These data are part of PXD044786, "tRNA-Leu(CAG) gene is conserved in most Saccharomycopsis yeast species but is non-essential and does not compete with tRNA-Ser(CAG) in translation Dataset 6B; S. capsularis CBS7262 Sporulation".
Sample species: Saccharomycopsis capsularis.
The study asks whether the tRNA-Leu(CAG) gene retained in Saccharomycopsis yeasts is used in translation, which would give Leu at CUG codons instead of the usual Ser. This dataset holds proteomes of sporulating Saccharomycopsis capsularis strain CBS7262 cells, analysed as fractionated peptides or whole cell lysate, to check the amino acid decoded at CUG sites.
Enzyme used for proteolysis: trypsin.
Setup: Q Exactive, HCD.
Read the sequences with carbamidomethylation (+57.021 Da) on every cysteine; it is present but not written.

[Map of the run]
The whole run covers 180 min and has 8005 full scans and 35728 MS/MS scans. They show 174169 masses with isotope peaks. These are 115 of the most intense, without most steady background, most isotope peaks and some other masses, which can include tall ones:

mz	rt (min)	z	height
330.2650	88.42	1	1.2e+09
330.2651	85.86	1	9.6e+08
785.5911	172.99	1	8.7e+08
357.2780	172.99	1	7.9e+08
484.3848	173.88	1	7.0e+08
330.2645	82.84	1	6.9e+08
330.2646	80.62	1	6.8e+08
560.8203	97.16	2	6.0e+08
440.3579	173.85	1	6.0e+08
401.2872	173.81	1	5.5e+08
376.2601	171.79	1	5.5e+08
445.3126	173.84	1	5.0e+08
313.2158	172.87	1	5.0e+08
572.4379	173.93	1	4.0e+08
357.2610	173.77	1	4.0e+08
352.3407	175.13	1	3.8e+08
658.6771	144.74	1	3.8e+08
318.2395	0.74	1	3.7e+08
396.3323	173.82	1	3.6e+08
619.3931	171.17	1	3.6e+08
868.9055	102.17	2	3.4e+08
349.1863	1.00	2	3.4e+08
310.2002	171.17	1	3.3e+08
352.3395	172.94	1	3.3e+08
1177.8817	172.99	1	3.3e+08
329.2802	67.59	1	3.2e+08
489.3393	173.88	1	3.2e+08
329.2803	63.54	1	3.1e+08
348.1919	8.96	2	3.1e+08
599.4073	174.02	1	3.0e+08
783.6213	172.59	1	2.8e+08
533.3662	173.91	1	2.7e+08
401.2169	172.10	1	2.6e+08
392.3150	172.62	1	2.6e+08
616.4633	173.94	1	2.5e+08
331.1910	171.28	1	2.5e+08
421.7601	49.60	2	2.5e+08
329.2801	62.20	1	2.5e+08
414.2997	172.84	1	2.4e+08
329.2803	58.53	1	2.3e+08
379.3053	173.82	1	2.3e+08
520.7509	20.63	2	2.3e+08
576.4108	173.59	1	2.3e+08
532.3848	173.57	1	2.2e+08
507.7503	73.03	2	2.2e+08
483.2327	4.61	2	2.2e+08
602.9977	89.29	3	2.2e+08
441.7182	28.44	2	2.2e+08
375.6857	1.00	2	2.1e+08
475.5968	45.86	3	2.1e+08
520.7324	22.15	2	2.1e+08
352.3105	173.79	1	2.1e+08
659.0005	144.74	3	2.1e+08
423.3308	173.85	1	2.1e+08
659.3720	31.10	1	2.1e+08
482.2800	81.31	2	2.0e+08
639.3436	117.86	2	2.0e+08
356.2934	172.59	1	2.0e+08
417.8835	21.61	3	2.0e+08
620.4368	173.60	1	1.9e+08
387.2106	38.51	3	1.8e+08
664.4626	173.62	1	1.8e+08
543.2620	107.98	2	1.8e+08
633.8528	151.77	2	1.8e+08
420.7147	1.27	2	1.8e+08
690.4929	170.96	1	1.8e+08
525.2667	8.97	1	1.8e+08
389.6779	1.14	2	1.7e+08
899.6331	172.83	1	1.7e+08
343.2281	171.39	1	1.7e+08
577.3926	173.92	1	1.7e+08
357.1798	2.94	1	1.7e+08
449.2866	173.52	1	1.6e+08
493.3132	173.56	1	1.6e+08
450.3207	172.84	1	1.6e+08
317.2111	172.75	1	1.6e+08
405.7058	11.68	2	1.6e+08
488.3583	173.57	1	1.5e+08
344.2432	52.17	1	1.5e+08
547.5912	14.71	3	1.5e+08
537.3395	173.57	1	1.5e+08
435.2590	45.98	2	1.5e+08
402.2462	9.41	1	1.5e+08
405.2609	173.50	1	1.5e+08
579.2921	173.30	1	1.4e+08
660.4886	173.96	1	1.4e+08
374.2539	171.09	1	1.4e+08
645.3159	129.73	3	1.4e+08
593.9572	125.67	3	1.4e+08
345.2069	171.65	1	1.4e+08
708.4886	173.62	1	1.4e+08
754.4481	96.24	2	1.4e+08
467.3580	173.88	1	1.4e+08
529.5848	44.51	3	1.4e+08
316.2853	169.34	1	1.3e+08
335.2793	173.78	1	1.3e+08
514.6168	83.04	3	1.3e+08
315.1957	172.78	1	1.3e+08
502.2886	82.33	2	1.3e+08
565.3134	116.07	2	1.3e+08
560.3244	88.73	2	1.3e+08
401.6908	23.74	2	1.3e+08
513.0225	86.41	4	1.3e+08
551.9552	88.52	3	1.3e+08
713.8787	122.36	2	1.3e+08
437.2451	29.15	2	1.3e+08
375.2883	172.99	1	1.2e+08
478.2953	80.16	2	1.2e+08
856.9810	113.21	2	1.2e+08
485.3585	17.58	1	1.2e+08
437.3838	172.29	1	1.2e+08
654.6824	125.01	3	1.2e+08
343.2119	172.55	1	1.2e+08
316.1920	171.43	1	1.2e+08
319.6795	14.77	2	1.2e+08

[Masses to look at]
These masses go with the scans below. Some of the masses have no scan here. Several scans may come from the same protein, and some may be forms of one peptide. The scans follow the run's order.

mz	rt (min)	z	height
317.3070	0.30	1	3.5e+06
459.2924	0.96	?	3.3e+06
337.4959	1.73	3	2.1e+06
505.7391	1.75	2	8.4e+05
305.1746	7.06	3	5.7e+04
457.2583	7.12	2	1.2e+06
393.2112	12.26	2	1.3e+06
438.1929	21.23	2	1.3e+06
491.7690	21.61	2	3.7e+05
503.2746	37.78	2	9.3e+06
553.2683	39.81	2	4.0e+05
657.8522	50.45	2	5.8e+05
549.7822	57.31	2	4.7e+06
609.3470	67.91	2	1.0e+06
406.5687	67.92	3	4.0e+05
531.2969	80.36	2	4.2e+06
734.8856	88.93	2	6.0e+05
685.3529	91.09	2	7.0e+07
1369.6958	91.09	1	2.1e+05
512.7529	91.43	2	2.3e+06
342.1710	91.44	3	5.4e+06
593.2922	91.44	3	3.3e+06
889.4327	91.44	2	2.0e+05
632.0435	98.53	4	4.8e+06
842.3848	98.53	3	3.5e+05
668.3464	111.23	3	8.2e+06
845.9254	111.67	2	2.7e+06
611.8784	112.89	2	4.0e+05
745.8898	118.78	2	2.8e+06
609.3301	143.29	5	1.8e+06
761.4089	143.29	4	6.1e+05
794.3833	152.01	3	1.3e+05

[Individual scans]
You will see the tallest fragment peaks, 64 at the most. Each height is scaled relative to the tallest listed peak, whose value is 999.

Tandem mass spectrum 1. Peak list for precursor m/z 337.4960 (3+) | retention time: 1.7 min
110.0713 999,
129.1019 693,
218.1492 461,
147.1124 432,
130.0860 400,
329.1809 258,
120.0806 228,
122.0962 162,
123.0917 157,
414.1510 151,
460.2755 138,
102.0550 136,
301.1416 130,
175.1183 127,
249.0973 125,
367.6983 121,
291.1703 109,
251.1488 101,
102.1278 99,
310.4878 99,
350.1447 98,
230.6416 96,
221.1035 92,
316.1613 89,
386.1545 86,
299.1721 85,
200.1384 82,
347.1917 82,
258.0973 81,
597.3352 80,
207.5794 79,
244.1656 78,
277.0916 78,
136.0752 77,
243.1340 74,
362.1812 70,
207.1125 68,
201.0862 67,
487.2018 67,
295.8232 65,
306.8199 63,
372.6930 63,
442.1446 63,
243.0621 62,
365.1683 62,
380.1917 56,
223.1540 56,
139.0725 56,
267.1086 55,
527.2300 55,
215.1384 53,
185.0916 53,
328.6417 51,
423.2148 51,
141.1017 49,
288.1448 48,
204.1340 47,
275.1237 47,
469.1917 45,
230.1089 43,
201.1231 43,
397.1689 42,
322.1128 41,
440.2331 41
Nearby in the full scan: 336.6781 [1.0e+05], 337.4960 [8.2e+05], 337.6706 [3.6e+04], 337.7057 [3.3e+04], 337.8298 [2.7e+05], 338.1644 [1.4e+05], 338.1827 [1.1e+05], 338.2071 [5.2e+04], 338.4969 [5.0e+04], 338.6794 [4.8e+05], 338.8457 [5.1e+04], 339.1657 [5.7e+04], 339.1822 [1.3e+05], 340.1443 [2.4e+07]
Annotation:
- 147.1124: y1 +K
- 218.1492: y2 +A
- 347.1917: y3 +E
- 460.2755: y4 +L
- 230.6416: y4²⁺
- 597.3352: y5 +H
- 299.1721: y5²⁺
- 367.6983: y6²⁺ +H
- 397.1689: b6²⁺
- 129.1019: y1-H2O
- 130.0860: y1-NH3
- 200.1384: y2-H2O
- 201.1231: y2-NH3
- 329.1809: y3-H2O
- 423.2148: y7-H2O²⁺
- 350.1447: b3-CH4SO
- 487.2018: b4-CH4SO
- 386.1545: a3
- 316.1613: parent-CH4SO³⁺
- 201.0862: int. EA
- 215.1384: int. LE-CO
- 223.1540: int. HL-CO
- 243.1340: int. LE
- 249.0973: int. EH-H2O
- 251.1488: int. HL
- 267.1086: int. EH
- 275.1237: int. HH
- 362.1812: int. HLE-H2O
- 380.1917: int. HLE
- 102.0550: immonium E
- 110.0713: immonium H
Peptide: M(ox)EHHLEAK [99%]

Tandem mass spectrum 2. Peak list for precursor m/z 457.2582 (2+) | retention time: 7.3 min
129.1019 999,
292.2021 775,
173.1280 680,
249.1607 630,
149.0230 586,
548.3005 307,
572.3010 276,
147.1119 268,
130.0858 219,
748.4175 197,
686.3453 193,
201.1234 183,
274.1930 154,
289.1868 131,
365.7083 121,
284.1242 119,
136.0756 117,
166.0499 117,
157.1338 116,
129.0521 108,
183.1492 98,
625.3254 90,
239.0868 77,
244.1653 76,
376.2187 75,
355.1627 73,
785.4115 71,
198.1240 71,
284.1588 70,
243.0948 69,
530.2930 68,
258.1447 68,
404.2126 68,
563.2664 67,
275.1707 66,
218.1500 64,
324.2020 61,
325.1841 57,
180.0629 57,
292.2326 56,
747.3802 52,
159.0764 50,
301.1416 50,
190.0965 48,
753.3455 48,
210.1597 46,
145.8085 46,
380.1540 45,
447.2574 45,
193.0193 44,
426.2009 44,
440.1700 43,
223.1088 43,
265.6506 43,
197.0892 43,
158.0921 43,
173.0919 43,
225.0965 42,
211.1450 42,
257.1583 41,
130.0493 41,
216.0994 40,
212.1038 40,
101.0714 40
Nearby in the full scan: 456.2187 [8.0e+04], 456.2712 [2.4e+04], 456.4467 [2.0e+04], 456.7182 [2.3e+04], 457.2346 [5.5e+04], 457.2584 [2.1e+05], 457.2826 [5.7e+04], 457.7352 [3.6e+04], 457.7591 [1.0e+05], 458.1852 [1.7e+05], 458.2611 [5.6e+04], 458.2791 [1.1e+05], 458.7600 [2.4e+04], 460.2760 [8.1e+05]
Annotation:
- 147.1119: y1 +K
- 218.1500: y2 +A
- 289.1868: y3 +A
- 404.2126: y4 +D
- 572.3010: y6 +PA
- 686.3453: y7 +N
- 785.4115: y8 +V
- 625.3254: b6
- 129.1019: y1-H2O
- 130.0858: y1-NH3
- 201.1234: y2-NH3
- 210.1597: b2-H2O
- 211.1450: b2-NH3
- 324.2020: b3-H2O
- 325.1841: b3-NH3
- 284.1242: int. PAD
- 355.1627: int. PADA
Peptide: KVNPADAAK [99%]

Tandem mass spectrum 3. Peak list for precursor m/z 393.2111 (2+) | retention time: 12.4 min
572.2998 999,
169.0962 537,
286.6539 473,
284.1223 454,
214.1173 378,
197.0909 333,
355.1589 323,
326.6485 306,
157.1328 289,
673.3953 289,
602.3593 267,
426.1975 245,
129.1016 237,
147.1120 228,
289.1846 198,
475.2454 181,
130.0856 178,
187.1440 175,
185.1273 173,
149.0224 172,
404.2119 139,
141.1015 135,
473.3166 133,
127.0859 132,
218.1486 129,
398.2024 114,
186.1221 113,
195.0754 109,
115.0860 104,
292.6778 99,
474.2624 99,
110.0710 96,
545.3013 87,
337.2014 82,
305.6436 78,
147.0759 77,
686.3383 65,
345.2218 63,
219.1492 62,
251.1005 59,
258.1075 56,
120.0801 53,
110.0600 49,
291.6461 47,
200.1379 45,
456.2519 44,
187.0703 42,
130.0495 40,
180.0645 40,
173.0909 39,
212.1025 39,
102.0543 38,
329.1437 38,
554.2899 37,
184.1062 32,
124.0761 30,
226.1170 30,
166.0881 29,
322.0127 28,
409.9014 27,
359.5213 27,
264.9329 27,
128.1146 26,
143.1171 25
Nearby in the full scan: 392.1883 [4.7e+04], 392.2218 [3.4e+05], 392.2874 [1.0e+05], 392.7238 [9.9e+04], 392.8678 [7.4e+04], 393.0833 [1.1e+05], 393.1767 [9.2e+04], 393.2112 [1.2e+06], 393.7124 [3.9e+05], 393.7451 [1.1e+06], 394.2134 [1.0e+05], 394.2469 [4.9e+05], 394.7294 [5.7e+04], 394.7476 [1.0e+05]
Relative to scan 2, the neutral mass is about 128.09 Da lighter. Shared peaks include scan 2's y1, y2, y3, y4, y6 and y7.
Annotation:
- 147.1120: y1 +K
- 218.1486: y2 +A
- 289.1846: y3 +A
- 404.2119: y4 +D
- 475.2454: y5 +A
- 572.2998: y6 +P
- 286.6539: y6²⁺
- 686.3383: y7 +N
- 214.1173: b2 +VN
- 129.1016: y1-H2O
- 130.0856: y1-NH3
- 200.1379: y2-H2O
- 554.2899: y6-H2O
- 197.0909: b2-NH3
- 186.1221: a2
- 258.1075: int. ADA
- 284.1223: int. PAD
- 329.1437: int. ADAA
- 355.1589: int. PADA
- 426.1975: int. PADAA
Peptide: VNPADAAK [99%]

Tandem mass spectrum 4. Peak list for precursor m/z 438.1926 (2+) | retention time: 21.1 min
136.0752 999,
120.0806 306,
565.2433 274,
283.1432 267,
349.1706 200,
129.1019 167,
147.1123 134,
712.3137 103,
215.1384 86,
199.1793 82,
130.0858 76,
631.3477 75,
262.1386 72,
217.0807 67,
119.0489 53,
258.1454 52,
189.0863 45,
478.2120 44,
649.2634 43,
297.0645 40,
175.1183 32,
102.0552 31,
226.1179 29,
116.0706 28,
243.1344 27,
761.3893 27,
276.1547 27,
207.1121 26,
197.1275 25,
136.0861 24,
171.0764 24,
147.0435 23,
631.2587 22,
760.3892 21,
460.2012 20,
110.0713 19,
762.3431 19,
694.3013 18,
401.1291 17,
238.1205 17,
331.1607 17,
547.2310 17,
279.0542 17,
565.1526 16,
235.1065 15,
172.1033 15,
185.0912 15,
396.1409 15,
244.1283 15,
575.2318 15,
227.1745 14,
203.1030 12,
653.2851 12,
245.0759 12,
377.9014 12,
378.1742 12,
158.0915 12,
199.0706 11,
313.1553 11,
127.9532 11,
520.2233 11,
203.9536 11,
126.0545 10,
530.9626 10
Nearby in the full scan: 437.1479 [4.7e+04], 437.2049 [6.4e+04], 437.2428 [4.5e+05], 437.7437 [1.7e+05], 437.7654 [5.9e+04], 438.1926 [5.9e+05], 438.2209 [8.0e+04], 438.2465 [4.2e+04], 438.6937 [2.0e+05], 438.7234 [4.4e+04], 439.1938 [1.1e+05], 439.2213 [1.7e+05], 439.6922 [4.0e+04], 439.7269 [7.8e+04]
Annotation:
- 147.1123: y1 +K
- 262.1386: y2 +D
- 349.1706: y3 +S
- 478.2120: y4 +E
- 565.2433: y5 +S
- 712.3137: y6 +F
- 129.1019: y1-H2O
- 130.0858: y1-NH3
- 244.1283: y2-H2O
- 331.1607: y3-H2O
- 460.2012: y4-H2O
- 547.2310: y5-H2O
- 694.3013: y6-H2O
- 283.1432: a2
- 189.0863: int. SE-CO
- 199.0706: int. SE-H2O
- 207.1121: int. FS-CO
- 217.0807: int. SE
- 235.1065: int. FS
- 102.0552: immonium E
- 120.0806: immonium F
- 136.0752: immonium Y
Peptide: YFSESDK [99%]

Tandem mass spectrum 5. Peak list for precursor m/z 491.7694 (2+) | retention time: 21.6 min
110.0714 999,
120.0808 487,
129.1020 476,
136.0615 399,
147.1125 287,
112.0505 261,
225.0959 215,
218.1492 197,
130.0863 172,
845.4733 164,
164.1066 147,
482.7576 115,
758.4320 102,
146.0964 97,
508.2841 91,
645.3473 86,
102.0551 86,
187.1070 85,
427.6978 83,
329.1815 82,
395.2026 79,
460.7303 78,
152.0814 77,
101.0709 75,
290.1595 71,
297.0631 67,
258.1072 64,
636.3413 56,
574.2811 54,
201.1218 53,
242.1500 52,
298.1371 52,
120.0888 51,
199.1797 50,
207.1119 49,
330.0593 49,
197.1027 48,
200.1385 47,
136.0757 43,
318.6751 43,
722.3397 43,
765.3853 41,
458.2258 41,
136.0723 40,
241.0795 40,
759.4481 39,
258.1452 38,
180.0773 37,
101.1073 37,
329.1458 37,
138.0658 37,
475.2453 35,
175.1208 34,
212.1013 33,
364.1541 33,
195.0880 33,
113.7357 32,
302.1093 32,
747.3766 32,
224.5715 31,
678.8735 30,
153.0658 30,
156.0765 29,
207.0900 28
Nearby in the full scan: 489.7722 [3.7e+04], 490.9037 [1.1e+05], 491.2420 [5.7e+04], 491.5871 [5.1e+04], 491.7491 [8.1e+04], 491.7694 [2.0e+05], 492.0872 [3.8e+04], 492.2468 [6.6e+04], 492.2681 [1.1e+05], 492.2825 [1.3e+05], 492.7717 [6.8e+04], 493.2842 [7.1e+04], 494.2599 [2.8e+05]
Annotation:
- 147.1125: y1 +K
- 218.1492: y2 +A
- 475.2453: y4 +QE
- 645.3473: y6 +GL
- 758.4320: y7 +L
- 845.4733: y8 +S
- 225.0959: b2 +HS
- 395.2026: b4 +LG
- 508.2841: b5 +L
- 636.3413: b6 +Q
- 318.6751: b6²⁺
- 765.3853: b7 +E
- 129.1020: y1-H2O
- 130.0863: y1-NH3
- 200.1385: y2-H2O
- 201.1218: y2-NH3
- 329.1815: y3-H2O
- 458.2258: y4-NH3
- 207.0900: b2-H2O
- 747.3766: b7-H2O
- 197.1027: a2
- 482.7576: parent-H2O²⁺
- 242.1500: int. LQ
- 258.1072: int. QE
- 258.1452: int. SLG
- 329.1458: int. QEA
- 101.0709: immonium Q
- 101.1073: immonium K
- 102.0551: immonium E
- 110.0714: immonium H
Peptide: HSLGLQEAK [99%]

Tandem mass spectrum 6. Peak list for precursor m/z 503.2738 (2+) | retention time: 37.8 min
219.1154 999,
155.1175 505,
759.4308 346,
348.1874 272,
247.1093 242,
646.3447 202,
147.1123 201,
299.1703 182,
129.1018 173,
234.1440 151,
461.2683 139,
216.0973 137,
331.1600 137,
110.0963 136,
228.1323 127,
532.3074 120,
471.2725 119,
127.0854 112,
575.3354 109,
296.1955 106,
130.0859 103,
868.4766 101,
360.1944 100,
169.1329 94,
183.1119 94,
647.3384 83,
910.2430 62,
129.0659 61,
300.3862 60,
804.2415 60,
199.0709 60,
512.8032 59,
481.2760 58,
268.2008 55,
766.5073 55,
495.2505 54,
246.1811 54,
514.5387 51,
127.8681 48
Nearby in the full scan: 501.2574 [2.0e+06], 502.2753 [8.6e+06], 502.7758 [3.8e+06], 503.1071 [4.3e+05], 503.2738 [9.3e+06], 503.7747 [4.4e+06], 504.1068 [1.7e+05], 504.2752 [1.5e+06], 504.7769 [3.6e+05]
Annotation:
- 147.1123: y1 +K
- 234.1440: y2 +S
- 348.1874: y3 +N
- 461.2683: y4 +L
- 532.3074: y5 +A
- 646.3447: y6 +N
- 759.4308: y7 +I
- 247.1093: b2 +M(ox)V
- 360.1944: b3 +I
- 129.1018: y1-H2O
- 130.0859: y1-NH3
- 331.1600: y3-NH3
- 183.1119: b2-CH4SO
- 296.1955: b3-CH4SO
- 481.2760: b5-CH4SO
- 219.1154: a2
- 471.2725: parent-CH4SO²⁺
- 228.1323: int. IN
- 299.1703: int. INA
Peptide: M(ox)VINALNSK [99%]

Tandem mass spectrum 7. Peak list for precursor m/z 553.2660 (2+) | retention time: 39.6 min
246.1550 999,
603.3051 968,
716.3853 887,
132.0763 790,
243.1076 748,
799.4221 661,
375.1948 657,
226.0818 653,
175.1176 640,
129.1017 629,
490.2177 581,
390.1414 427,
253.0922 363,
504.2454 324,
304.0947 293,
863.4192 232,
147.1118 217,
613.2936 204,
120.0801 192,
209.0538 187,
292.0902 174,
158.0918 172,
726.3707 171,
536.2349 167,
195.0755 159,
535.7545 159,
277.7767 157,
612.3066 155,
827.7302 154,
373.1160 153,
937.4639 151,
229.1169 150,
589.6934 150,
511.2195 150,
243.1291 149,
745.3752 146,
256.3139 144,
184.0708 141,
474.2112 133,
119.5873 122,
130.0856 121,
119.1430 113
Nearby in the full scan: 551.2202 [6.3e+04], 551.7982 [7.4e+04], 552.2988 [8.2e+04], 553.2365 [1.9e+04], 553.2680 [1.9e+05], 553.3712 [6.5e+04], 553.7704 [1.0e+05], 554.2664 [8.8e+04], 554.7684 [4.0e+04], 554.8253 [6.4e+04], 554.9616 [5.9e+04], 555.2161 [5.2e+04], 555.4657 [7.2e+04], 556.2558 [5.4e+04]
Annotation:
- 175.1176: y1 +R
- 246.1550: y2 +A
- 375.1948: y3 +E
- 490.2177: y4 +D
- 603.3051: y5 +L
- 716.3853: y6 +I
- 863.4192: y7 +M(ox)
- 243.1076: b2 +NQ
- 390.1414: b3 +M(ox)
- 158.0918: y1-NH3
- 799.4221: y7-CH4SO
- 226.0818: b2-NH3
- 373.1160: b3-NH3
- 229.1169: int. LD
Peptide: NQM(ox)ILDEAR [99%]

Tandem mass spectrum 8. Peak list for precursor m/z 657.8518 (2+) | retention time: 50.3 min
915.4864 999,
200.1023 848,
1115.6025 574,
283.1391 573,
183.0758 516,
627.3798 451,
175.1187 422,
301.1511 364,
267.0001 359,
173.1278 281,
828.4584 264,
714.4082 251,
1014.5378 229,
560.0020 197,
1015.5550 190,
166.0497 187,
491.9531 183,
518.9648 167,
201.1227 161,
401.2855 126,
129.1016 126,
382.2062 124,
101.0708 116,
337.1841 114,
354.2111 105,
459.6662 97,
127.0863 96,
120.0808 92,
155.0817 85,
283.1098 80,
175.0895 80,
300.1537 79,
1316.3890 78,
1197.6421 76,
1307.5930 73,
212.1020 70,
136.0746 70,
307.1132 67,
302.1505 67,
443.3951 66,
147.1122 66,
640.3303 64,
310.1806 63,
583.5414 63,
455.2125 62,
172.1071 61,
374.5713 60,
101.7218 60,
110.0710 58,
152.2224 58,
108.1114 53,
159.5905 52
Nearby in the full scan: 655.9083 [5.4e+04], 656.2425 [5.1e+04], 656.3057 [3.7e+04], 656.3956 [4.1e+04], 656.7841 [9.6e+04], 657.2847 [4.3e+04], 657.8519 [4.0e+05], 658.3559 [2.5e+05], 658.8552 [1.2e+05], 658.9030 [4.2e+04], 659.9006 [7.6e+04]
Annotation:
- 175.1187: y1 +R
- 401.2855: y3 +II
- 627.3798: y5 +PE
- 714.4082: y6 +S
- 828.4584: y7 +N
- 915.4864: y8 +S
- 1115.6025: y10 +TV
- 200.1023: b2 +AQ
- 301.1511: b3 +T
- 183.0758: b2-NH3
- 283.1391: b3-H2O
- 382.2062: b4-H2O
- 172.1071: a2
- 173.1278: int. TV-CO
- 201.1227: int. TV
- 101.0708: immonium Q
Peptide: AQTVSNSPEIIR [99%]

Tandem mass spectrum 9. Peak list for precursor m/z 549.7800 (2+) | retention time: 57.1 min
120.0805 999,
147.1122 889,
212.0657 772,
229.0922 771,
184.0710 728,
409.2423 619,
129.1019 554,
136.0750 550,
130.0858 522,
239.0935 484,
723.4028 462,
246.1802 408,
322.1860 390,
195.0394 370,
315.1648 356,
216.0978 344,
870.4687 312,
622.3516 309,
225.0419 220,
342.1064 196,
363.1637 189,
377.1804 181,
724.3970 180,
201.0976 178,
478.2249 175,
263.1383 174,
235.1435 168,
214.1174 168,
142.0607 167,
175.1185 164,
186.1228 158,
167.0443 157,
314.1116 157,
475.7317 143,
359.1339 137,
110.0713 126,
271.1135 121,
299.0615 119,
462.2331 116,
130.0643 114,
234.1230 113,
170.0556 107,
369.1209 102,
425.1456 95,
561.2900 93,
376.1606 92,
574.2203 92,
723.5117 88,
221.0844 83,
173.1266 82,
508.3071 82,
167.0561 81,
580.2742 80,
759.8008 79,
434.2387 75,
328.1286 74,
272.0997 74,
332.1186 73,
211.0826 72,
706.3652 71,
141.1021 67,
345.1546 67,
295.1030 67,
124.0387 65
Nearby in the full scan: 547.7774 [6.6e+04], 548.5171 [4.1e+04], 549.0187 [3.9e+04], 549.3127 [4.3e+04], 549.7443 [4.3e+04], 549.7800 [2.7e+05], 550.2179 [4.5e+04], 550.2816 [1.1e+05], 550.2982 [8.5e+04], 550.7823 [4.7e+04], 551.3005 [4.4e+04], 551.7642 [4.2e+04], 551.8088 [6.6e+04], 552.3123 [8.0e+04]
Annotation:
- 147.1122: y1 +K
- 246.1802: y2 +V
- 409.2423: y3 +Y
- 508.3071: y4 +V
- 622.3516: y5 +N
- 723.4028: y6 +T
- 870.4687: y7 +F
- 229.0922: b2 +NN
- 376.1606: b3 +F
- 129.1019: y1-H2O
- 130.0858: y1-NH3
- 211.0826: b2-H2O
- 212.0657: b2-NH3
- 359.1339: b3-NH3
- 574.2203: b5-NH3
- 201.0976: a2
- 186.1228: int. NV-CO
- 214.1174: int. NV
- 216.0978: int. TN
- 235.1435: int. VY-CO
- 263.1383: int. VY
- 315.1648: int. TNV
- 345.1546: int. NFT-H2O
- 363.1637: int. NFT
- 377.1804: int. NVY
- 462.2331: int. FTNV
- 478.2249: int. TNVY
- 120.0805: immonium F
- 136.0750: immonium Y
Peptide: NNFTNVYVK [99%]

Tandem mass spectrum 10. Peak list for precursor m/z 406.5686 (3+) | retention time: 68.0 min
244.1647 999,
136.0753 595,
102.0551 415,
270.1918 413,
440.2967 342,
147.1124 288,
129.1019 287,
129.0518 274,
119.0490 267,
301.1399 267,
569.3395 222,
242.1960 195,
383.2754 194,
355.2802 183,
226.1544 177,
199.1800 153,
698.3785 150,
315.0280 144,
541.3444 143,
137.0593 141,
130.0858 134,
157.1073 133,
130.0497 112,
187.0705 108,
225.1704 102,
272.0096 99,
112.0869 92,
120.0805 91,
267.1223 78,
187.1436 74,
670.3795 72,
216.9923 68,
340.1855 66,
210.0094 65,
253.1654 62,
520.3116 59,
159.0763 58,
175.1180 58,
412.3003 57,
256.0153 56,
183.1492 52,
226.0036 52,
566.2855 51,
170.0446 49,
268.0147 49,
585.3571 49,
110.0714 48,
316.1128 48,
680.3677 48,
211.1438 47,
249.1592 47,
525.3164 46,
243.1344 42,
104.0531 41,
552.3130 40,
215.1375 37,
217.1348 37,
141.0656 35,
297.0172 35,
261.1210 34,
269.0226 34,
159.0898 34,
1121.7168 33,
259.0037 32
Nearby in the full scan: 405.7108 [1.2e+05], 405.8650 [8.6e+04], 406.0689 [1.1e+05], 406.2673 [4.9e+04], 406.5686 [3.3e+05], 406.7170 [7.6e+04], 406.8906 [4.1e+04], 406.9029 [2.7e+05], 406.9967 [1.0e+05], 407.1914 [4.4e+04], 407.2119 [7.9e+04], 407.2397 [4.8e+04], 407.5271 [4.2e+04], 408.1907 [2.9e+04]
Annotation:
- 147.1124: y1 +K
- 244.1647: y2 +P
- 520.3116: y4 +LY
- 270.1918: b2 +RL
- 383.2754: b3 +L
- 440.2967: b4 +G
- 569.3395: b5 +E
- 698.3785: b6 +E
- 129.1019: y1-H2O
- 130.0858: y1-NH3
- 226.1544: y2-H2O
- 253.1654: b2-NH3
- 552.3130: b5-NH3
- 680.3677: b6-H2O
- 242.1960: a2
- 355.2802: a3
- 412.3003: a4
- 541.3444: a5
- 159.0763: int. GE-CO
- 187.0705: int. GE
- 215.1375: int. EL-CO
- 243.1344: int. EL
- 261.1210: int. YP
- 316.1128: int. GEE
- 102.0551: immonium E
- 112.0869: immonium R-NH3
- 136.0753: immonium Y
Peptide: RLLGEELYPK [99%]

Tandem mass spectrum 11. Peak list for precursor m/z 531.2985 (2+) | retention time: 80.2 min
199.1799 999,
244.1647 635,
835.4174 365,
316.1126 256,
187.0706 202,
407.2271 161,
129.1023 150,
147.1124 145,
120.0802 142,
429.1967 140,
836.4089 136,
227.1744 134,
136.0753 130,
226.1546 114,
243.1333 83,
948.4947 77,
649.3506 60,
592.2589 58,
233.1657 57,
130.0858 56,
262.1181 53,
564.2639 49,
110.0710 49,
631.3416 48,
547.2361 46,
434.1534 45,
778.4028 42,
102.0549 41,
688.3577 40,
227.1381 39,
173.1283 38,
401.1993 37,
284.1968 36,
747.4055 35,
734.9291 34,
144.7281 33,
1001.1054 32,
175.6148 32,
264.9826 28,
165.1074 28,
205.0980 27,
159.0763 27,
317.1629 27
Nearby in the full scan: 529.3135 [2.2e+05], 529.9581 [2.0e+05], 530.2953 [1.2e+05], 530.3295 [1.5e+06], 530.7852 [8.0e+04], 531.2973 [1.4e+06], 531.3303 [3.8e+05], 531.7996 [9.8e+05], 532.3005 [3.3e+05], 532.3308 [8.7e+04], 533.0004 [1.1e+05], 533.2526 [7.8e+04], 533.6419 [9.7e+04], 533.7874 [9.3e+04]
Relative to scan 10, the neutral mass is about 156.10 Da lighter. Shared peaks include scan 10's y1 and y2. Moved by the same mass: scan 10's b3 to 227.1744 (b2 here), b4 to 284.1968 (b3 here).
Annotation:
- 147.1124: y1 +K
- 244.1647: y2 +P
- 407.2271: y3 +Y
- 649.3506: y5 +EL
- 778.4028: y6 +E
- 835.4174: y7 +G
- 948.4947: y8 +L
- 227.1744: b2 +LL
- 284.1968: b3 +G
- 129.1023: y1-H2O
- 130.0858: y1-NH3
- 226.1546: y2-H2O
- 227.1381: y2-NH3
- 631.3416: y5-H2O
- 199.1799: a2
- 159.0763: int. GE-CO
- 187.0706: int. GE
- 243.1333: int. EL
- 316.1126: int. GEE
- 429.1967: int. LGEE
- 102.0549: immonium E
- 136.0753: immonium Y
Peptide: LLGEELYPK [99%]

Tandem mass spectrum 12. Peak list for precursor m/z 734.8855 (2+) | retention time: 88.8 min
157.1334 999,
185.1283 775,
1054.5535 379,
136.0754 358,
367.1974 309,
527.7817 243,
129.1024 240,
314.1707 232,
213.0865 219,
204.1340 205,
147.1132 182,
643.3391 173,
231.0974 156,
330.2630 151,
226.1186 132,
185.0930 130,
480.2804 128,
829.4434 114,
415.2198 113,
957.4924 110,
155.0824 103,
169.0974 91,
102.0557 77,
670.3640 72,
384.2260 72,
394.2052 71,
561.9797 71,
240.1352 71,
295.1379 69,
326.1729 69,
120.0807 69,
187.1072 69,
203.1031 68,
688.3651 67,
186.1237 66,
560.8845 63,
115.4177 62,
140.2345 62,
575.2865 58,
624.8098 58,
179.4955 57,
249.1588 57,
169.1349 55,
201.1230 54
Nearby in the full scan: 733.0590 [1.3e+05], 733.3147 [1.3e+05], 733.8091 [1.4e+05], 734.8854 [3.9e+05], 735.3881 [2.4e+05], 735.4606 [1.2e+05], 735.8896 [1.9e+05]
Annotation:
- 147.1132: y1 +K
- 204.1340: y2 +G
- 367.1974: y3 +Y
- 480.2804: y4 +L
- 643.3391: y5 +Y
- 829.4434: y7 +SV
- 1054.5535: y10 +PGA
- 527.7817: y10²⁺
- 185.1283: b2 +AL
- 314.1707: b3 +E
- 415.2198: b4 +T
- 129.1024: y1-H2O
- 186.1237: y2-H2O
- 187.1072: y2-NH3
- 157.1334: a2
- 155.0824: int. PG
- 203.1031: int. ET-CO
- 213.0865: int. ET-H2O
- 226.1186: int. PGA
- 231.0974: int. ET
- 102.0557: immonium E
- 136.0754: immonium Y
Peptide: ALETPGASVYLYGK [99%]

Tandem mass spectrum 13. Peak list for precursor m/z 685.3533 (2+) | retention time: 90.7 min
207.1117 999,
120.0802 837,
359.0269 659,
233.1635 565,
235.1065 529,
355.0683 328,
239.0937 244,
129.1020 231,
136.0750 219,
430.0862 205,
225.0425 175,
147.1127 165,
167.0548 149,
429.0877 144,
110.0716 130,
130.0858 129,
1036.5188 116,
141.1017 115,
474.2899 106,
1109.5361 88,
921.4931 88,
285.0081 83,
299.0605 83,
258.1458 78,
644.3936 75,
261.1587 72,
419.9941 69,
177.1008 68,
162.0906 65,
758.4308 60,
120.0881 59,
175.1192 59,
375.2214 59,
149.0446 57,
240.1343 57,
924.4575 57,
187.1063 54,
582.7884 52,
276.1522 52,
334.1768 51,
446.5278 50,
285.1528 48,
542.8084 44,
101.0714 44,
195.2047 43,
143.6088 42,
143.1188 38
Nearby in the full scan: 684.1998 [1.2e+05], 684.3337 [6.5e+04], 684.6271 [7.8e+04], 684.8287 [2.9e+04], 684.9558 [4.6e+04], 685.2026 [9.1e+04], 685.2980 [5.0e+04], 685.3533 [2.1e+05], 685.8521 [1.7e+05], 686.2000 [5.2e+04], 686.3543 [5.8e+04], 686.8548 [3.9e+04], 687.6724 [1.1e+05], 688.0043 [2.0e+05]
Annotation:
- 147.1127: y1 +K
- 276.1522: y2 +E
- 375.2214: y3 +V
- 474.2899: y4 +V
- 644.3936: y6 +GI
- 758.4308: y7 +N
- 921.4931: y8 +Y
- 1036.5188: y9 +D
- 235.1065: b2 +SF
- 334.1768: b3 +V
- 129.1020: y1-H2O
- 130.0858: y1-NH3
- 258.1458: y2-H2O
- 207.1117: a2
- 285.1528: int. NGI
- 120.0802: immonium F
- 136.0750: immonium Y
Peptide: SFVDYNGIVVEK [99%]

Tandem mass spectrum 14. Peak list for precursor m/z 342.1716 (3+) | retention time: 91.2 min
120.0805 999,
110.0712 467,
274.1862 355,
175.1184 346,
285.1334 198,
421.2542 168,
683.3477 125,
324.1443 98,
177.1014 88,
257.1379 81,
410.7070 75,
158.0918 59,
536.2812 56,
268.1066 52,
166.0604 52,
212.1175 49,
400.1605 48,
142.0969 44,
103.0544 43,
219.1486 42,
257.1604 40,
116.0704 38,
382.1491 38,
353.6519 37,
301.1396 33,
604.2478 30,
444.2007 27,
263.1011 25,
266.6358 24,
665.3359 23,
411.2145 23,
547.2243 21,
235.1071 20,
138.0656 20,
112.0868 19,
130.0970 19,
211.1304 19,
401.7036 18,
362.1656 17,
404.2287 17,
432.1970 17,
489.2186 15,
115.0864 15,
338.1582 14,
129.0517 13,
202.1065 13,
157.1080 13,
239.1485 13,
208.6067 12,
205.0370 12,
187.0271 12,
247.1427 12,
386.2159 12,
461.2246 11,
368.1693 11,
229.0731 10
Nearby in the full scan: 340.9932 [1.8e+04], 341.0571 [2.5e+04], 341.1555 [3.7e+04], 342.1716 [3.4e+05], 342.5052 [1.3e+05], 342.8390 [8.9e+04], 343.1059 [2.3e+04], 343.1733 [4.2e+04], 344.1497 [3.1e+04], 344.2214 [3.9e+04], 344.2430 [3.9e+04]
Annotation:
- 175.1184: y1 +R
- 274.1862: y2 +V
- 421.2542: y3 +F
- 211.1304: y3²⁺
- 536.2812: y4 +D
- 683.3477: y5 +F
- 410.7070: y6²⁺ +H
- 489.2186: b4
- 604.2478: b5 +D
- 157.1080: y1-H2O
- 158.0918: y1-NH3
- 257.1604: y2-NH3
- 404.2287: y3-NH3
- 665.3359: y5-H2O
- 401.7036: y6-H2O²⁺
- 324.1443: b3-H2O
- 177.1014: a2
- 461.2246: a4
- 219.1486: int. FV-CO
- 235.1071: int. FD-CO
- 247.1427: int. FV
- 257.1379: int. FH-CO
- 263.1011: int. FD
- 285.1334: int. FH
- 400.1605: int. HFD
- 547.2243: int. FHFD
- 110.0712: immonium H
- 112.0868: immonium R-NH3
- 120.0805: immonium F
Peptide: GFHFDFVR [99%]

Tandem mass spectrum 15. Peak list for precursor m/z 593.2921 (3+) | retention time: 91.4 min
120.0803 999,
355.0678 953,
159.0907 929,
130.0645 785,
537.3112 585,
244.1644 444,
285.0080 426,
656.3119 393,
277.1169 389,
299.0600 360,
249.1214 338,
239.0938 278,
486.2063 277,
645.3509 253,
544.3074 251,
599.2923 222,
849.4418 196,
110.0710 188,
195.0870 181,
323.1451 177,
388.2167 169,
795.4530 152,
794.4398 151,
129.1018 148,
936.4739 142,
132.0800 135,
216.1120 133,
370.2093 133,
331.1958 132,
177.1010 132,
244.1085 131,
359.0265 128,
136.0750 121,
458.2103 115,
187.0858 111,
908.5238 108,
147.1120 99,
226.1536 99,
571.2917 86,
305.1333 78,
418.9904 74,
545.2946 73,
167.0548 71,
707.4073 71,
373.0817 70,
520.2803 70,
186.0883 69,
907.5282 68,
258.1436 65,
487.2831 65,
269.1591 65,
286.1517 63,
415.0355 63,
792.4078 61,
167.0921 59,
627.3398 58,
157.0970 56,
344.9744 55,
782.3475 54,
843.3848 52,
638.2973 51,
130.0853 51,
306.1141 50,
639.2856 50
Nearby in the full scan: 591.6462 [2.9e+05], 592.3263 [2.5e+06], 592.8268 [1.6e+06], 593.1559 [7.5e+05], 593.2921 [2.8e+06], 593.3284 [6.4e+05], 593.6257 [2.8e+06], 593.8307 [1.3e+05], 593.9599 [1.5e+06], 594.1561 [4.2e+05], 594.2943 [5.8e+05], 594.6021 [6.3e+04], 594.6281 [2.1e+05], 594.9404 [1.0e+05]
Annotation:
- 147.1120: y1 +K
- 244.1644: y2 +P
- 331.1958: y3 +S
- 388.2167: y4 +G
- 487.2831: y5 +V
- 544.3074: y6 +G
- 645.3509: y7 +T
- 849.4418: y9 +GF
- 936.4739: y10 +S
- 195.0870: b2 +HG
- 323.1451: b3 +Q
- 486.2063: b4 +Y
- 599.2923: b5 +I
- 656.3119: b6 +G
- 129.1018: y1-H2O
- 130.0853: y1-NH3
- 226.1536: y2-H2O
- 157.0970: y3-H2O²⁺
- 370.2093: y4-H2O
- 627.3398: y7-H2O
- 305.1333: b3-H2O
- 306.1141: b3-NH3
- 638.2973: b6-H2O
- 639.2856: b6-NH3
- 167.0921: a2
- 458.2103: a4
- 571.2917: a5
- 186.0883: int. GQ
- 216.1120: int. GW-CO
- 244.1085: int. GW
- 249.1214: int. FT
- 258.1436: int. TGV
- 110.0710: immonium H
- 120.0803: immonium F
- 136.0750: immonium Y
- 159.0907: immonium W
Peptide: HGQYIGWSGFTGVGSPK [99%]

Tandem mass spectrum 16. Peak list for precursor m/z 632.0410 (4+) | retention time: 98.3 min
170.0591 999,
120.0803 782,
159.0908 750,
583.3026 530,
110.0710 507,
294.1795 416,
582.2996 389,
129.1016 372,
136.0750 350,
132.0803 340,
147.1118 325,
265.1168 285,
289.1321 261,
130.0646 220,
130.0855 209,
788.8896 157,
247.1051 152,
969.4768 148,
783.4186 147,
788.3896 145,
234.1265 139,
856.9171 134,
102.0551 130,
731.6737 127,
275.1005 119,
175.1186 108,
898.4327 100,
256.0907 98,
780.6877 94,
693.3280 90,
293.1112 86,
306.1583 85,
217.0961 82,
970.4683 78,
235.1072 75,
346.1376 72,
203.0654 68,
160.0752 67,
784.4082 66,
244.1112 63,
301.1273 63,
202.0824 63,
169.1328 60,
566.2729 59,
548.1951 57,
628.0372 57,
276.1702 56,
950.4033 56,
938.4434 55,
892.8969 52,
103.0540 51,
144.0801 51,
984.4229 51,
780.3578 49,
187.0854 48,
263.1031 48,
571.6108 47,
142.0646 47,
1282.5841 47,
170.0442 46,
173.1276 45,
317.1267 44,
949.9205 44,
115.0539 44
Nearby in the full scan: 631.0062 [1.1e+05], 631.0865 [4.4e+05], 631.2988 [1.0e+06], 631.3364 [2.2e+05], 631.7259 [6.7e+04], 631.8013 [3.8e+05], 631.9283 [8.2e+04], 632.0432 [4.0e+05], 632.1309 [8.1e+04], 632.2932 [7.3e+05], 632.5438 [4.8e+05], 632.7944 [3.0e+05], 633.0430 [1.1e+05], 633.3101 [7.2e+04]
Annotation:
- 147.1118: y1 +K
- 294.1795: y2 +F
- 788.3896: y13²⁺
- 856.9171: y14²⁺ +H
- 571.6108: y14³⁺
- 938.4434: y15²⁺ +Y
- 780.3578: y19³⁺
- 129.1016: y1-H2O
- 130.0855: y1-NH3
- 276.1702: y2-H2O
- 102.0551: immonium E
- 110.0710: immonium H
- 120.0803: immonium F
- 136.0750: immonium Y
- 159.0908: immonium W
- 780.6877: y19³⁺ isotope
- 788.8896: y13²⁺ isotope
Peptide: WFDSNYHYVRPTFSNSTEFK [90%]

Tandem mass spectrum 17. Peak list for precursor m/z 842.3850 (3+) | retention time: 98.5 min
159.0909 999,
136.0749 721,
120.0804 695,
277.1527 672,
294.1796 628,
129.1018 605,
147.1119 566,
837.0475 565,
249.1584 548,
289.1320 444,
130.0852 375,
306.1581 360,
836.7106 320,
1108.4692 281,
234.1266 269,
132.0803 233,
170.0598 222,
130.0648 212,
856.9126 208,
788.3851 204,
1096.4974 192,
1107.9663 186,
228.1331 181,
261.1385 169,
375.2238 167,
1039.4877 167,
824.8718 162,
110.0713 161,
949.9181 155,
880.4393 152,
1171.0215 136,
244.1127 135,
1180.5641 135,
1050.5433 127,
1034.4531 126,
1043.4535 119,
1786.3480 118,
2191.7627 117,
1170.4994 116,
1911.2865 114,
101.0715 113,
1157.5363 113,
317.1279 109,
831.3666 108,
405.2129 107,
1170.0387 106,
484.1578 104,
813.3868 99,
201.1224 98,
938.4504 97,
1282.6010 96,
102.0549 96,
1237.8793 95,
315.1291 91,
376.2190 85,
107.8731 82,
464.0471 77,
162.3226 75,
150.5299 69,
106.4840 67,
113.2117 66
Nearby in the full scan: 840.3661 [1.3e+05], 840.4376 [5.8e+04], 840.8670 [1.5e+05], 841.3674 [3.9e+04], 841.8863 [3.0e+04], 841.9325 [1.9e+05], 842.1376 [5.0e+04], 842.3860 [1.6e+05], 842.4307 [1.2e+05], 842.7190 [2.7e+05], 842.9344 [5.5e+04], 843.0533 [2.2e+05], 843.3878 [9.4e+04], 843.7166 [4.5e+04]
Same neutral mass as scan 16, in a different charge state and at about the same time. The peaks in common include that scan's y1, y2, y13²⁺, y14²⁺ and y15²⁺.
Annotation:
- 147.1119: y1 +K
- 294.1796: y2 +F
- 306.1581: y5²⁺ +STE
- 1157.5363: y10
- 788.3851: y13²⁺ +YVR
- 856.9126: y14²⁺ +H
- 938.4504: y15²⁺ +Y
- 1096.4974: y18²⁺ +DSN
- 1170.0387: y19²⁺ +F
- 129.1018: y1-H2O
- 130.0852: y1-NH3
- 277.1527: y2-NH3
- 405.2129: y3-H2O
- 1043.4535: y9-NH3
- 1107.9663: b18-NH3²⁺
- 836.7106: parent-NH3³⁺
- 102.0549: immonium E
- 110.0713: immonium H
- 120.0804: immonium F
- 136.0749: immonium Y
- 159.0909: immonium W
- 837.0475: parent-NH3³⁺ isotope
- 1108.4692: b18-NH3²⁺ isotope
Peptide: WFDSNYHYVRPTFSNSTEFK [90%]

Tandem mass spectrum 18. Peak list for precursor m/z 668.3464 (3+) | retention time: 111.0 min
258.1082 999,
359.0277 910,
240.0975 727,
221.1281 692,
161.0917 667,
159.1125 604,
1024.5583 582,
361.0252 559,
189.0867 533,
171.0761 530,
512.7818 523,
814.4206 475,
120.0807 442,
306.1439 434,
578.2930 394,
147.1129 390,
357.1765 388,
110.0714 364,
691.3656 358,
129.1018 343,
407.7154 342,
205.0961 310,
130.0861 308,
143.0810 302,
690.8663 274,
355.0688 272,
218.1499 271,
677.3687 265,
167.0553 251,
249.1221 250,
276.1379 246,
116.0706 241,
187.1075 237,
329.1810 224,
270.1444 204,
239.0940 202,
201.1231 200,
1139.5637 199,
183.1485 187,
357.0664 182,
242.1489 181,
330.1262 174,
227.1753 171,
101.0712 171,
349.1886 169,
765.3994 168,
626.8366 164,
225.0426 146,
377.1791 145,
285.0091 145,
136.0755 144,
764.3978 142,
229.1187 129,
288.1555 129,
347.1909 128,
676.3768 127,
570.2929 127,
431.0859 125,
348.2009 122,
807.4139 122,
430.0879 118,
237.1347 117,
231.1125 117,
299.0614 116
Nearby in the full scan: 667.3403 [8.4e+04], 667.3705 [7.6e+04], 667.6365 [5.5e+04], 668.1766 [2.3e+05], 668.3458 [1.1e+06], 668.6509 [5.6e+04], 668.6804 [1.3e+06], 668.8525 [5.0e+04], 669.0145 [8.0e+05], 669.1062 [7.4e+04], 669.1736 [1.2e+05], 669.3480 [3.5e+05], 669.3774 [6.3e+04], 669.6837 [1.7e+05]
Annotation: -
Peptide: not identified

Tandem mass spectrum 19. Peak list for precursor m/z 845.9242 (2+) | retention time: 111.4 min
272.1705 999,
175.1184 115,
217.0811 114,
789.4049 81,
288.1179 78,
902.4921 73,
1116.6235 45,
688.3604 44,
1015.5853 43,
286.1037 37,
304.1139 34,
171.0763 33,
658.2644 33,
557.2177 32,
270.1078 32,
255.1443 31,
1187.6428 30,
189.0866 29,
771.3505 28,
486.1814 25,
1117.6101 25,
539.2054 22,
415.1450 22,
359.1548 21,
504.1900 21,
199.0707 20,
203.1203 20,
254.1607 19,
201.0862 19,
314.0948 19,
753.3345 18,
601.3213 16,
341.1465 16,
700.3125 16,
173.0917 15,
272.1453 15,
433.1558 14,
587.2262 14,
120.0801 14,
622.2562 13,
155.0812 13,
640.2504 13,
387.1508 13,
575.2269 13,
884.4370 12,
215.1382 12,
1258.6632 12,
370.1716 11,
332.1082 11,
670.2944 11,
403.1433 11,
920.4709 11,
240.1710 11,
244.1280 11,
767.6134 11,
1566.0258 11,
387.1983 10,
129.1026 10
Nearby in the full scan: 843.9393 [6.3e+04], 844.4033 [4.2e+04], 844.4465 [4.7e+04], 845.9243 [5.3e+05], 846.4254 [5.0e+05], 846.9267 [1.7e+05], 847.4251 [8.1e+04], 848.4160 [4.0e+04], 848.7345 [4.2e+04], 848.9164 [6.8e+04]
Annotation:
- 175.1184: y1 +R
- 272.1705: y2 +P
- 387.1983: y3 +D
- 601.3213: y5 +TI
- 688.3604: y6 +S
- 789.4049: y7 +T
- 902.4921: y8 +L
- 1015.5853: y9 +L
- 1116.6235: y10 +T
- 217.0811: b2 +TD
- 304.1139: b3 +S
- 433.1558: b4 +E
- 504.1900: b5 +A
- 575.2269: b6 +A
- 254.1607: y2-H2O
- 255.1443: y2-NH3
- 370.1716: y3-NH3
- 199.0707: b2-H2O
- 286.1037: b3-H2O
- 415.1450: b4-H2O
- 486.1814: b5-H2O
- 557.2177: b6-H2O
- 658.2644: b7-H2O
- 771.3505: b8-H2O
- 884.4370: b9-H2O
- 189.0866: a2
- 155.0812: int. AT-H2O
- 173.0917: int. AT
- 201.0862: int. EA
- 215.1382: int. TL
- 244.1280: int. AAT
- 270.1078: int. SEA-H2O
- 288.1179: int. SEA
- 314.0948: int. DSE-H2O
- 332.1082: int. DSE
- 359.1548: int. SEAA
- 403.1433: int. DSEA
Peptide: TDSEAATLLTSTIDPR [99%]

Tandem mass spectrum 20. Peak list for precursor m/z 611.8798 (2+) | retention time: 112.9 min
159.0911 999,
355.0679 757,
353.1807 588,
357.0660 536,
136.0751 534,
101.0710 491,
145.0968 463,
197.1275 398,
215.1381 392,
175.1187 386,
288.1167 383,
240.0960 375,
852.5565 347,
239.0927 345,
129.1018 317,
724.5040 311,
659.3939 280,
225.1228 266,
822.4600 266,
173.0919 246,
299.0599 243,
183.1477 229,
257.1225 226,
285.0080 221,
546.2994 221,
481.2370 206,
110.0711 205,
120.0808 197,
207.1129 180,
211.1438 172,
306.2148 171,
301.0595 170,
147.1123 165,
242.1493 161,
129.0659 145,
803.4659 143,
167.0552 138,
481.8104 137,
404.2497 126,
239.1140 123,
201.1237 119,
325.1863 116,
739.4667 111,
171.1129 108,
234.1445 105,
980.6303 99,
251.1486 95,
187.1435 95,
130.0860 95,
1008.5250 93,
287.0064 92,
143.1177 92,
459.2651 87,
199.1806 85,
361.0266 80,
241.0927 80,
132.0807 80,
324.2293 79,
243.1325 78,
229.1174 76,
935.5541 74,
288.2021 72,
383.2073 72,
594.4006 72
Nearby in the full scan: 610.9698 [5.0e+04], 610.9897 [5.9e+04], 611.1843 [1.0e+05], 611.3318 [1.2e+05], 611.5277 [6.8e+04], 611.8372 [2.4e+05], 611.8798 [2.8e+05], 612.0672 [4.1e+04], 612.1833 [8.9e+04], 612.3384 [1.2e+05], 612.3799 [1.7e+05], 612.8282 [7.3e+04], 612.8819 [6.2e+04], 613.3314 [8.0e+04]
Annotation:
- 175.1187: y1 +R
- 288.2021: y2 +L
- 306.2148: y5²⁺ +PIL
- 724.5040: y6 +I
- 852.5565: y7 +Q
- 980.6303: y8 +Q
- 243.1325: b2 +EL
- 822.4600: b7
- 935.5541: b8 +L
- 594.4006: y5-NH3
- 225.1228: b2-H2O
- 353.1807: b3-H2O
- 481.2370: b4-H2O
- 215.1381: a2
- 324.2293: int. IPI
- 101.0710: immonium Q
Peptide: ELQQIPILLR [99%]

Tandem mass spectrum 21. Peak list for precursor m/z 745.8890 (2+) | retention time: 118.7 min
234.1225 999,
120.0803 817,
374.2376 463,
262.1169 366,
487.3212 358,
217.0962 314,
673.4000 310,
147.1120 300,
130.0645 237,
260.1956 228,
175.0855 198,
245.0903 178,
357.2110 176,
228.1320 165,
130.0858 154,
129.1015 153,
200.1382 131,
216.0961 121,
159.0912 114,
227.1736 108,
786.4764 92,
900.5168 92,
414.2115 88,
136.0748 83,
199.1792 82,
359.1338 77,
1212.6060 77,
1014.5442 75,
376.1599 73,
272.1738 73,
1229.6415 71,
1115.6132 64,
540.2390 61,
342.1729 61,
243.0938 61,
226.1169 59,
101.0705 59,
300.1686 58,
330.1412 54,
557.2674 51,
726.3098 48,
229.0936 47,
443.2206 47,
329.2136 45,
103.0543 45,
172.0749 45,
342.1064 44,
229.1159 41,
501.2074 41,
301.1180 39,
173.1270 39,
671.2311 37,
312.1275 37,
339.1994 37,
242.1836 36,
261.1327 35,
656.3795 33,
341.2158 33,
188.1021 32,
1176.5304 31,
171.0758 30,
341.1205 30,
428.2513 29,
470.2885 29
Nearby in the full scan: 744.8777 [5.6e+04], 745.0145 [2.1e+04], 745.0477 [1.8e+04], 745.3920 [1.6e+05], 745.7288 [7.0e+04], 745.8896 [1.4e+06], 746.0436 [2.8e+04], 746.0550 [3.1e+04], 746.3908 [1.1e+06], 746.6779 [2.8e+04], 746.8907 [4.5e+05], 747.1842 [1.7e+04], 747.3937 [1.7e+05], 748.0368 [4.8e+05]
Annotation:
- 147.1120: y1 +K
- 260.1956: y2 +L
- 374.2376: y3 +N
- 487.3212: y4 +I
- 673.4000: y5 +W
- 786.4764: y6 +L
- 900.5168: y7 +N
- 1115.6132: y9 +TN
- 262.1169: b2 +NF
- 376.1599: b3 +N
- 129.1015: y1-H2O
- 130.0858: y1-NH3
- 242.1836: y2-H2O
- 357.2110: y3-NH3
- 656.3795: y5-NH3
- 245.0903: b2-NH3
- 359.1338: b3-NH3
- 234.1225: a2
- 188.1021: int. NT-CO
- 200.1382: int. NL-CO
- 216.0961: int. NT
- 228.1320: int. NL
- 229.0936: int. NN
- 272.1738: int. LW-CO
- 300.1686: int. LW
- 312.1275: int. NTN-H2O
- 330.1412: int. NTN
- 341.2158: int. INL
- 342.1729: int. NNL
- 414.2115: int. NLW
- 443.2206: int. TNNL
- 120.0803: immonium F
- 159.0912: immonium W
Peptide: NFNTNNLWINLK [99%]

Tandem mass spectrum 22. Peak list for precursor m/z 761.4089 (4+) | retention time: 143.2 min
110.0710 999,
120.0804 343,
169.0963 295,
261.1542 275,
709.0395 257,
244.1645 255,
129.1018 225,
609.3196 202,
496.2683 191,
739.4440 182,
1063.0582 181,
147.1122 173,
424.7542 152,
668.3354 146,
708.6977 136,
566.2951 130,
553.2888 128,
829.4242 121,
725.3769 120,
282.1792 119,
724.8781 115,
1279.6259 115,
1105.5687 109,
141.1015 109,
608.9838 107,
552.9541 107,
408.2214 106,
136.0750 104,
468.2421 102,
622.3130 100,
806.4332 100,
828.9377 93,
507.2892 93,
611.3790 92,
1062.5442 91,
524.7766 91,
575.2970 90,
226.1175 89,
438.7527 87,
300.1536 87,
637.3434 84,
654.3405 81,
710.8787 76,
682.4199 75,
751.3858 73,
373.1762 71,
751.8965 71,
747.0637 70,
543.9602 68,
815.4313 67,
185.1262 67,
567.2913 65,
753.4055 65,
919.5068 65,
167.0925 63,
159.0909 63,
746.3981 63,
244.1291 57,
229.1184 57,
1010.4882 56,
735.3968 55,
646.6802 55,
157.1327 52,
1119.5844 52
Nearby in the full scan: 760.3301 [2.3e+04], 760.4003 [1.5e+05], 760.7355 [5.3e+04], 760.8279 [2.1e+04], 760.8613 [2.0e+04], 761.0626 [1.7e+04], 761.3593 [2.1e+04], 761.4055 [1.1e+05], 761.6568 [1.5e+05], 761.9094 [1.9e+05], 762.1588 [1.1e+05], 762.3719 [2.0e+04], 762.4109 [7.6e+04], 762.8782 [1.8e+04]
Annotation:
- 147.1122: y1 +K
- 261.1542: y2 +N
- 408.2214: y3 +F
- 507.2892: y4 +V
- 622.3130: y5 +D
- 735.3968: y6 +L
- 806.4332: y7 +A
- 919.5068: y8 +I
- 1105.5687: y10 +AD
- 553.2888: y10²⁺
- 611.3790: b5
- 682.4199: b6 +A
- 739.4440: b7 +G
- 438.7527: b8²⁺ +H
- 496.2683: b9²⁺ +D
- 524.7766: b10²⁺ +G
- 575.2970: b11²⁺ +T
- 668.3354: b12²⁺ +W
- 724.8781: b13²⁺ +I
- 828.9377: b15²⁺ +AH
- 552.9541: b15³⁺
- 608.9838: b17³⁺ +PA
- 646.6802: b18³⁺ +I
- 1062.5442: b20²⁺ +AD
- 708.6977: b20³⁺
- 746.3981: b21³⁺ +I
- 129.1018: y1-H2O
- 244.1291: y2-NH3
- 753.4055: y14-H2O²⁺
- 566.2951: b11-H2O²⁺
- 751.3858: b14-H2O²⁺
- 751.8965: b14-NH3²⁺
- 141.1015: int. PA-CO
- 157.1327: int. LA-CO
- 169.0963: int. PA
- 185.1262: int. LA
- 229.1184: int. EV
- 282.1792: int. PAI
- 300.1536: int. IAD
- 468.2421: int. PAIAD
- 110.0710: immonium H
- 120.0804: immonium F
- 159.0909: immonium W
- 609.3196: b17³⁺ isotope
- 725.3769: b13²⁺ isotope
Peptide: LREVLAGHDGTWIAHPAIADIALDVFNK [99%]

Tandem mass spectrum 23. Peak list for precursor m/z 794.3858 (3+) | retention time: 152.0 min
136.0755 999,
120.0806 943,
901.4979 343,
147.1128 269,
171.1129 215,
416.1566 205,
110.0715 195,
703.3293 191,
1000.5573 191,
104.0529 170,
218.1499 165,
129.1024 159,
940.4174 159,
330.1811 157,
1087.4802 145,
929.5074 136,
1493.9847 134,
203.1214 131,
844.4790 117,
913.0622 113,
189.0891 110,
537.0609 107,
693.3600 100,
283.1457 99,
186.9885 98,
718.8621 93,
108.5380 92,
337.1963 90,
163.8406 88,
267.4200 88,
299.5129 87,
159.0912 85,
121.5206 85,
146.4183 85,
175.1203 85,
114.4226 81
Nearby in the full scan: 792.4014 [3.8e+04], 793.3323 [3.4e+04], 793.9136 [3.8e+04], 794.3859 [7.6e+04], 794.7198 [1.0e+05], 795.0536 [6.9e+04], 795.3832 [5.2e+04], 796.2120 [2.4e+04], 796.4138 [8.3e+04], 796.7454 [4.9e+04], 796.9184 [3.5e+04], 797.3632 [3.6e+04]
Annotation:
- 147.1128: y1 +K
- 218.1499: y2 +A
- 844.4790: y8
- 901.4979: y9 +G
- 416.1566: b3 +YDH
- 940.4174: b8
- 1087.4802: b9 +F
- 129.1024: y1-H2O
- 171.1129: int. GI
- 104.0529: immonium M
- 110.0715: immonium H
- 120.0806: immonium F
- 136.0755: immonium Y
Peptide: YDHLPENAFYMVGGIEDVLAK [90%]

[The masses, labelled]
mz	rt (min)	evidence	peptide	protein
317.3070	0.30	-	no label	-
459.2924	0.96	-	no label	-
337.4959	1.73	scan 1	M(ox)EHHLEAK	Malate synthase (A0AAV5QMI8)
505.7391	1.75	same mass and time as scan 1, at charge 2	M(ox)EHHLEAK	Malate synthase (A0AAV5QMI8)
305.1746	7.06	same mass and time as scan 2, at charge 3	KVNPADAAK	40S ribosomal protein S26 (A0AAV5QVB5)
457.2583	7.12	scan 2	KVNPADAAK	40S ribosomal protein S26 (A0AAV5QVB5)
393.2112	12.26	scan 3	VNPADAAK	40S ribosomal protein S26 (A0AAV5QVB5)
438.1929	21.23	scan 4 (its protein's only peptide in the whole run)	YFSESDK	Inosine-5'-monophosphate dehydrogenase (A0AAV5QJG9) (rests on one peptide)
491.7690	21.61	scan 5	HSLGLQEAK	mRNA-binding translational repressor (A0AAV5QTH6)
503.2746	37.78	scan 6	M(ox)VINALNSK	Malate synthase (A0AAV5QMI8)
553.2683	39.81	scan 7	NQM(ox)ILDEAR	Trehalase (A0AAV5QPN1)
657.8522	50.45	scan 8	AQTVSNSPEIIR	Acetyl-CoA hydrolase (A0AAV5QSB4)
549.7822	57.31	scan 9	NNFTNVYVK	Polyadenylate-binding protein (A0AAV5QDP0)
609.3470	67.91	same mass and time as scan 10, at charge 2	RLLGEELYPK	Polyadenylate-binding protein (A0AAV5QDP0)
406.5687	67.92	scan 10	RLLGEELYPK	Polyadenylate-binding protein (A0AAV5QDP0)
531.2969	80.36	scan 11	LLGEELYPK	Polyadenylate-binding protein (A0AAV5QDP0)
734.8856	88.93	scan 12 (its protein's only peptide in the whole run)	ALETPGASVYLYGK	Phosphoribosylaminoimidazole carboxylase (A0AAV5QH96) (rests on one peptide)
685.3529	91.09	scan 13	SFVDYNGIVVEK	Trehalase (A0AAV5QPN1)
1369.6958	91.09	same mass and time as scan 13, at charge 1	SFVDYNGIVVEK	Trehalase (A0AAV5QPN1)
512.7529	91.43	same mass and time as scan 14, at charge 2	GFHFDFVR	5-methyltetrahydropteroyltriglutamate--homocysteine S-methyltransferase (A0AAV5QT74)
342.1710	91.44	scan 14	GFHFDFVR	5-methyltetrahydropteroyltriglutamate--homocysteine S-methyltransferase (A0AAV5QT74)
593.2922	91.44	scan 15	HGQYIGWSGFTGVGSPK	Acetyl-CoA hydrolase (A0AAV5QSB4)
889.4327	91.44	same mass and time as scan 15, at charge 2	HGQYIGWSGFTGVGSPK	Acetyl-CoA hydrolase (A0AAV5QSB4)
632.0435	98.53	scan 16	WFDSNYHYVRPTFSNSTEFK	5-methyltetrahydropteroyltriglutamate--homocysteine S-methyltransferase (A0AAV5QT74)
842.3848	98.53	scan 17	WFDSNYHYVRPTFSNSTEFK	5-methyltetrahydropteroyltriglutamate--homocysteine S-methyltransferase (A0AAV5QT74)
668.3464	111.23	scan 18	no label	-
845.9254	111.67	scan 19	TDSEAATLLTSTIDPR	Isocitrate lyase (A0AAV5QE71)
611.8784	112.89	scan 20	ELQQIPILLR	mRNA-binding translational repressor (A0AAV5QTH6)
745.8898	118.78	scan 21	NFNTNNLWINLK	UTP--glucose-1-phosphate uridylyltransferase (A0AAV5QXC7)
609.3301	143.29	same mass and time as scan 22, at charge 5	LREVLAGHDGTWIAHPAIADIALDVFNK	Malate synthase (A0AAV5QMI8)
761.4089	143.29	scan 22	LREVLAGHDGTWIAHPAIADIALDVFNK	Malate synthase (A0AAV5QMI8)
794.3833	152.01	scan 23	YDHLPENAFYMVGGIEDVLAK	ATP synthase subunit beta (A0AAV5QQN3)

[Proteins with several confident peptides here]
- Scans 1, 6 and 22: 3 peptides of Malate synthase (DASC09_033180, A0AAV5QMI8, Saccharomycopsis crataegensis). These scans cover residues 107-115, 224-231 and 363-390 of its 554 residues.
- Scans 2 and 3: 2 peptides of 40S ribosomal protein S26 (DASC09_053780, A0AAV5QVB5, Saccharomycopsis crataegensis). These scans cover residues 108-116 of its 120 residues.
- Scans 5 and 20: 2 peptides of mRNA-binding translational repressor (DASC09_052300, A0AAV5QTH6, Saccharomycopsis crataegensis). These scans cover residues 196-204 and 1292-1301 of its 1322 residues.
- Scans 7 and 13: 2 peptides of Trehalase (DASC09_040680, A0AAV5QPN1, Saccharomycopsis crataegensis). These scans cover residues 170-178 and 693-704 of its 797 residues.
- Scans 8 and 15: 2 peptides of Acetyl-CoA hydrolase (DASC09_051350, A0AAV5QSB4, Saccharomycopsis crataegensis). These scans cover residues 30-46 and 347-358 of its 523 residues.
- Scans 9, 10 and 11: 3 peptides of Polyadenylate-binding protein (DASC09_002680, A0AAV5QDP0, Saccharomycopsis crataegensis). These scans cover residues 230-238 and 564-573 of its 646 residues.
- Scans 14, 16 and 17: 2 peptides of 5-methyltetrahydropteroyltriglutamate--homocysteine S-methyltransferase (DASC09_046730, A0AAV5QT74, Saccharomycopsis crataegensis). These scans cover residues 117-136 and 266-273 of its 765 residues.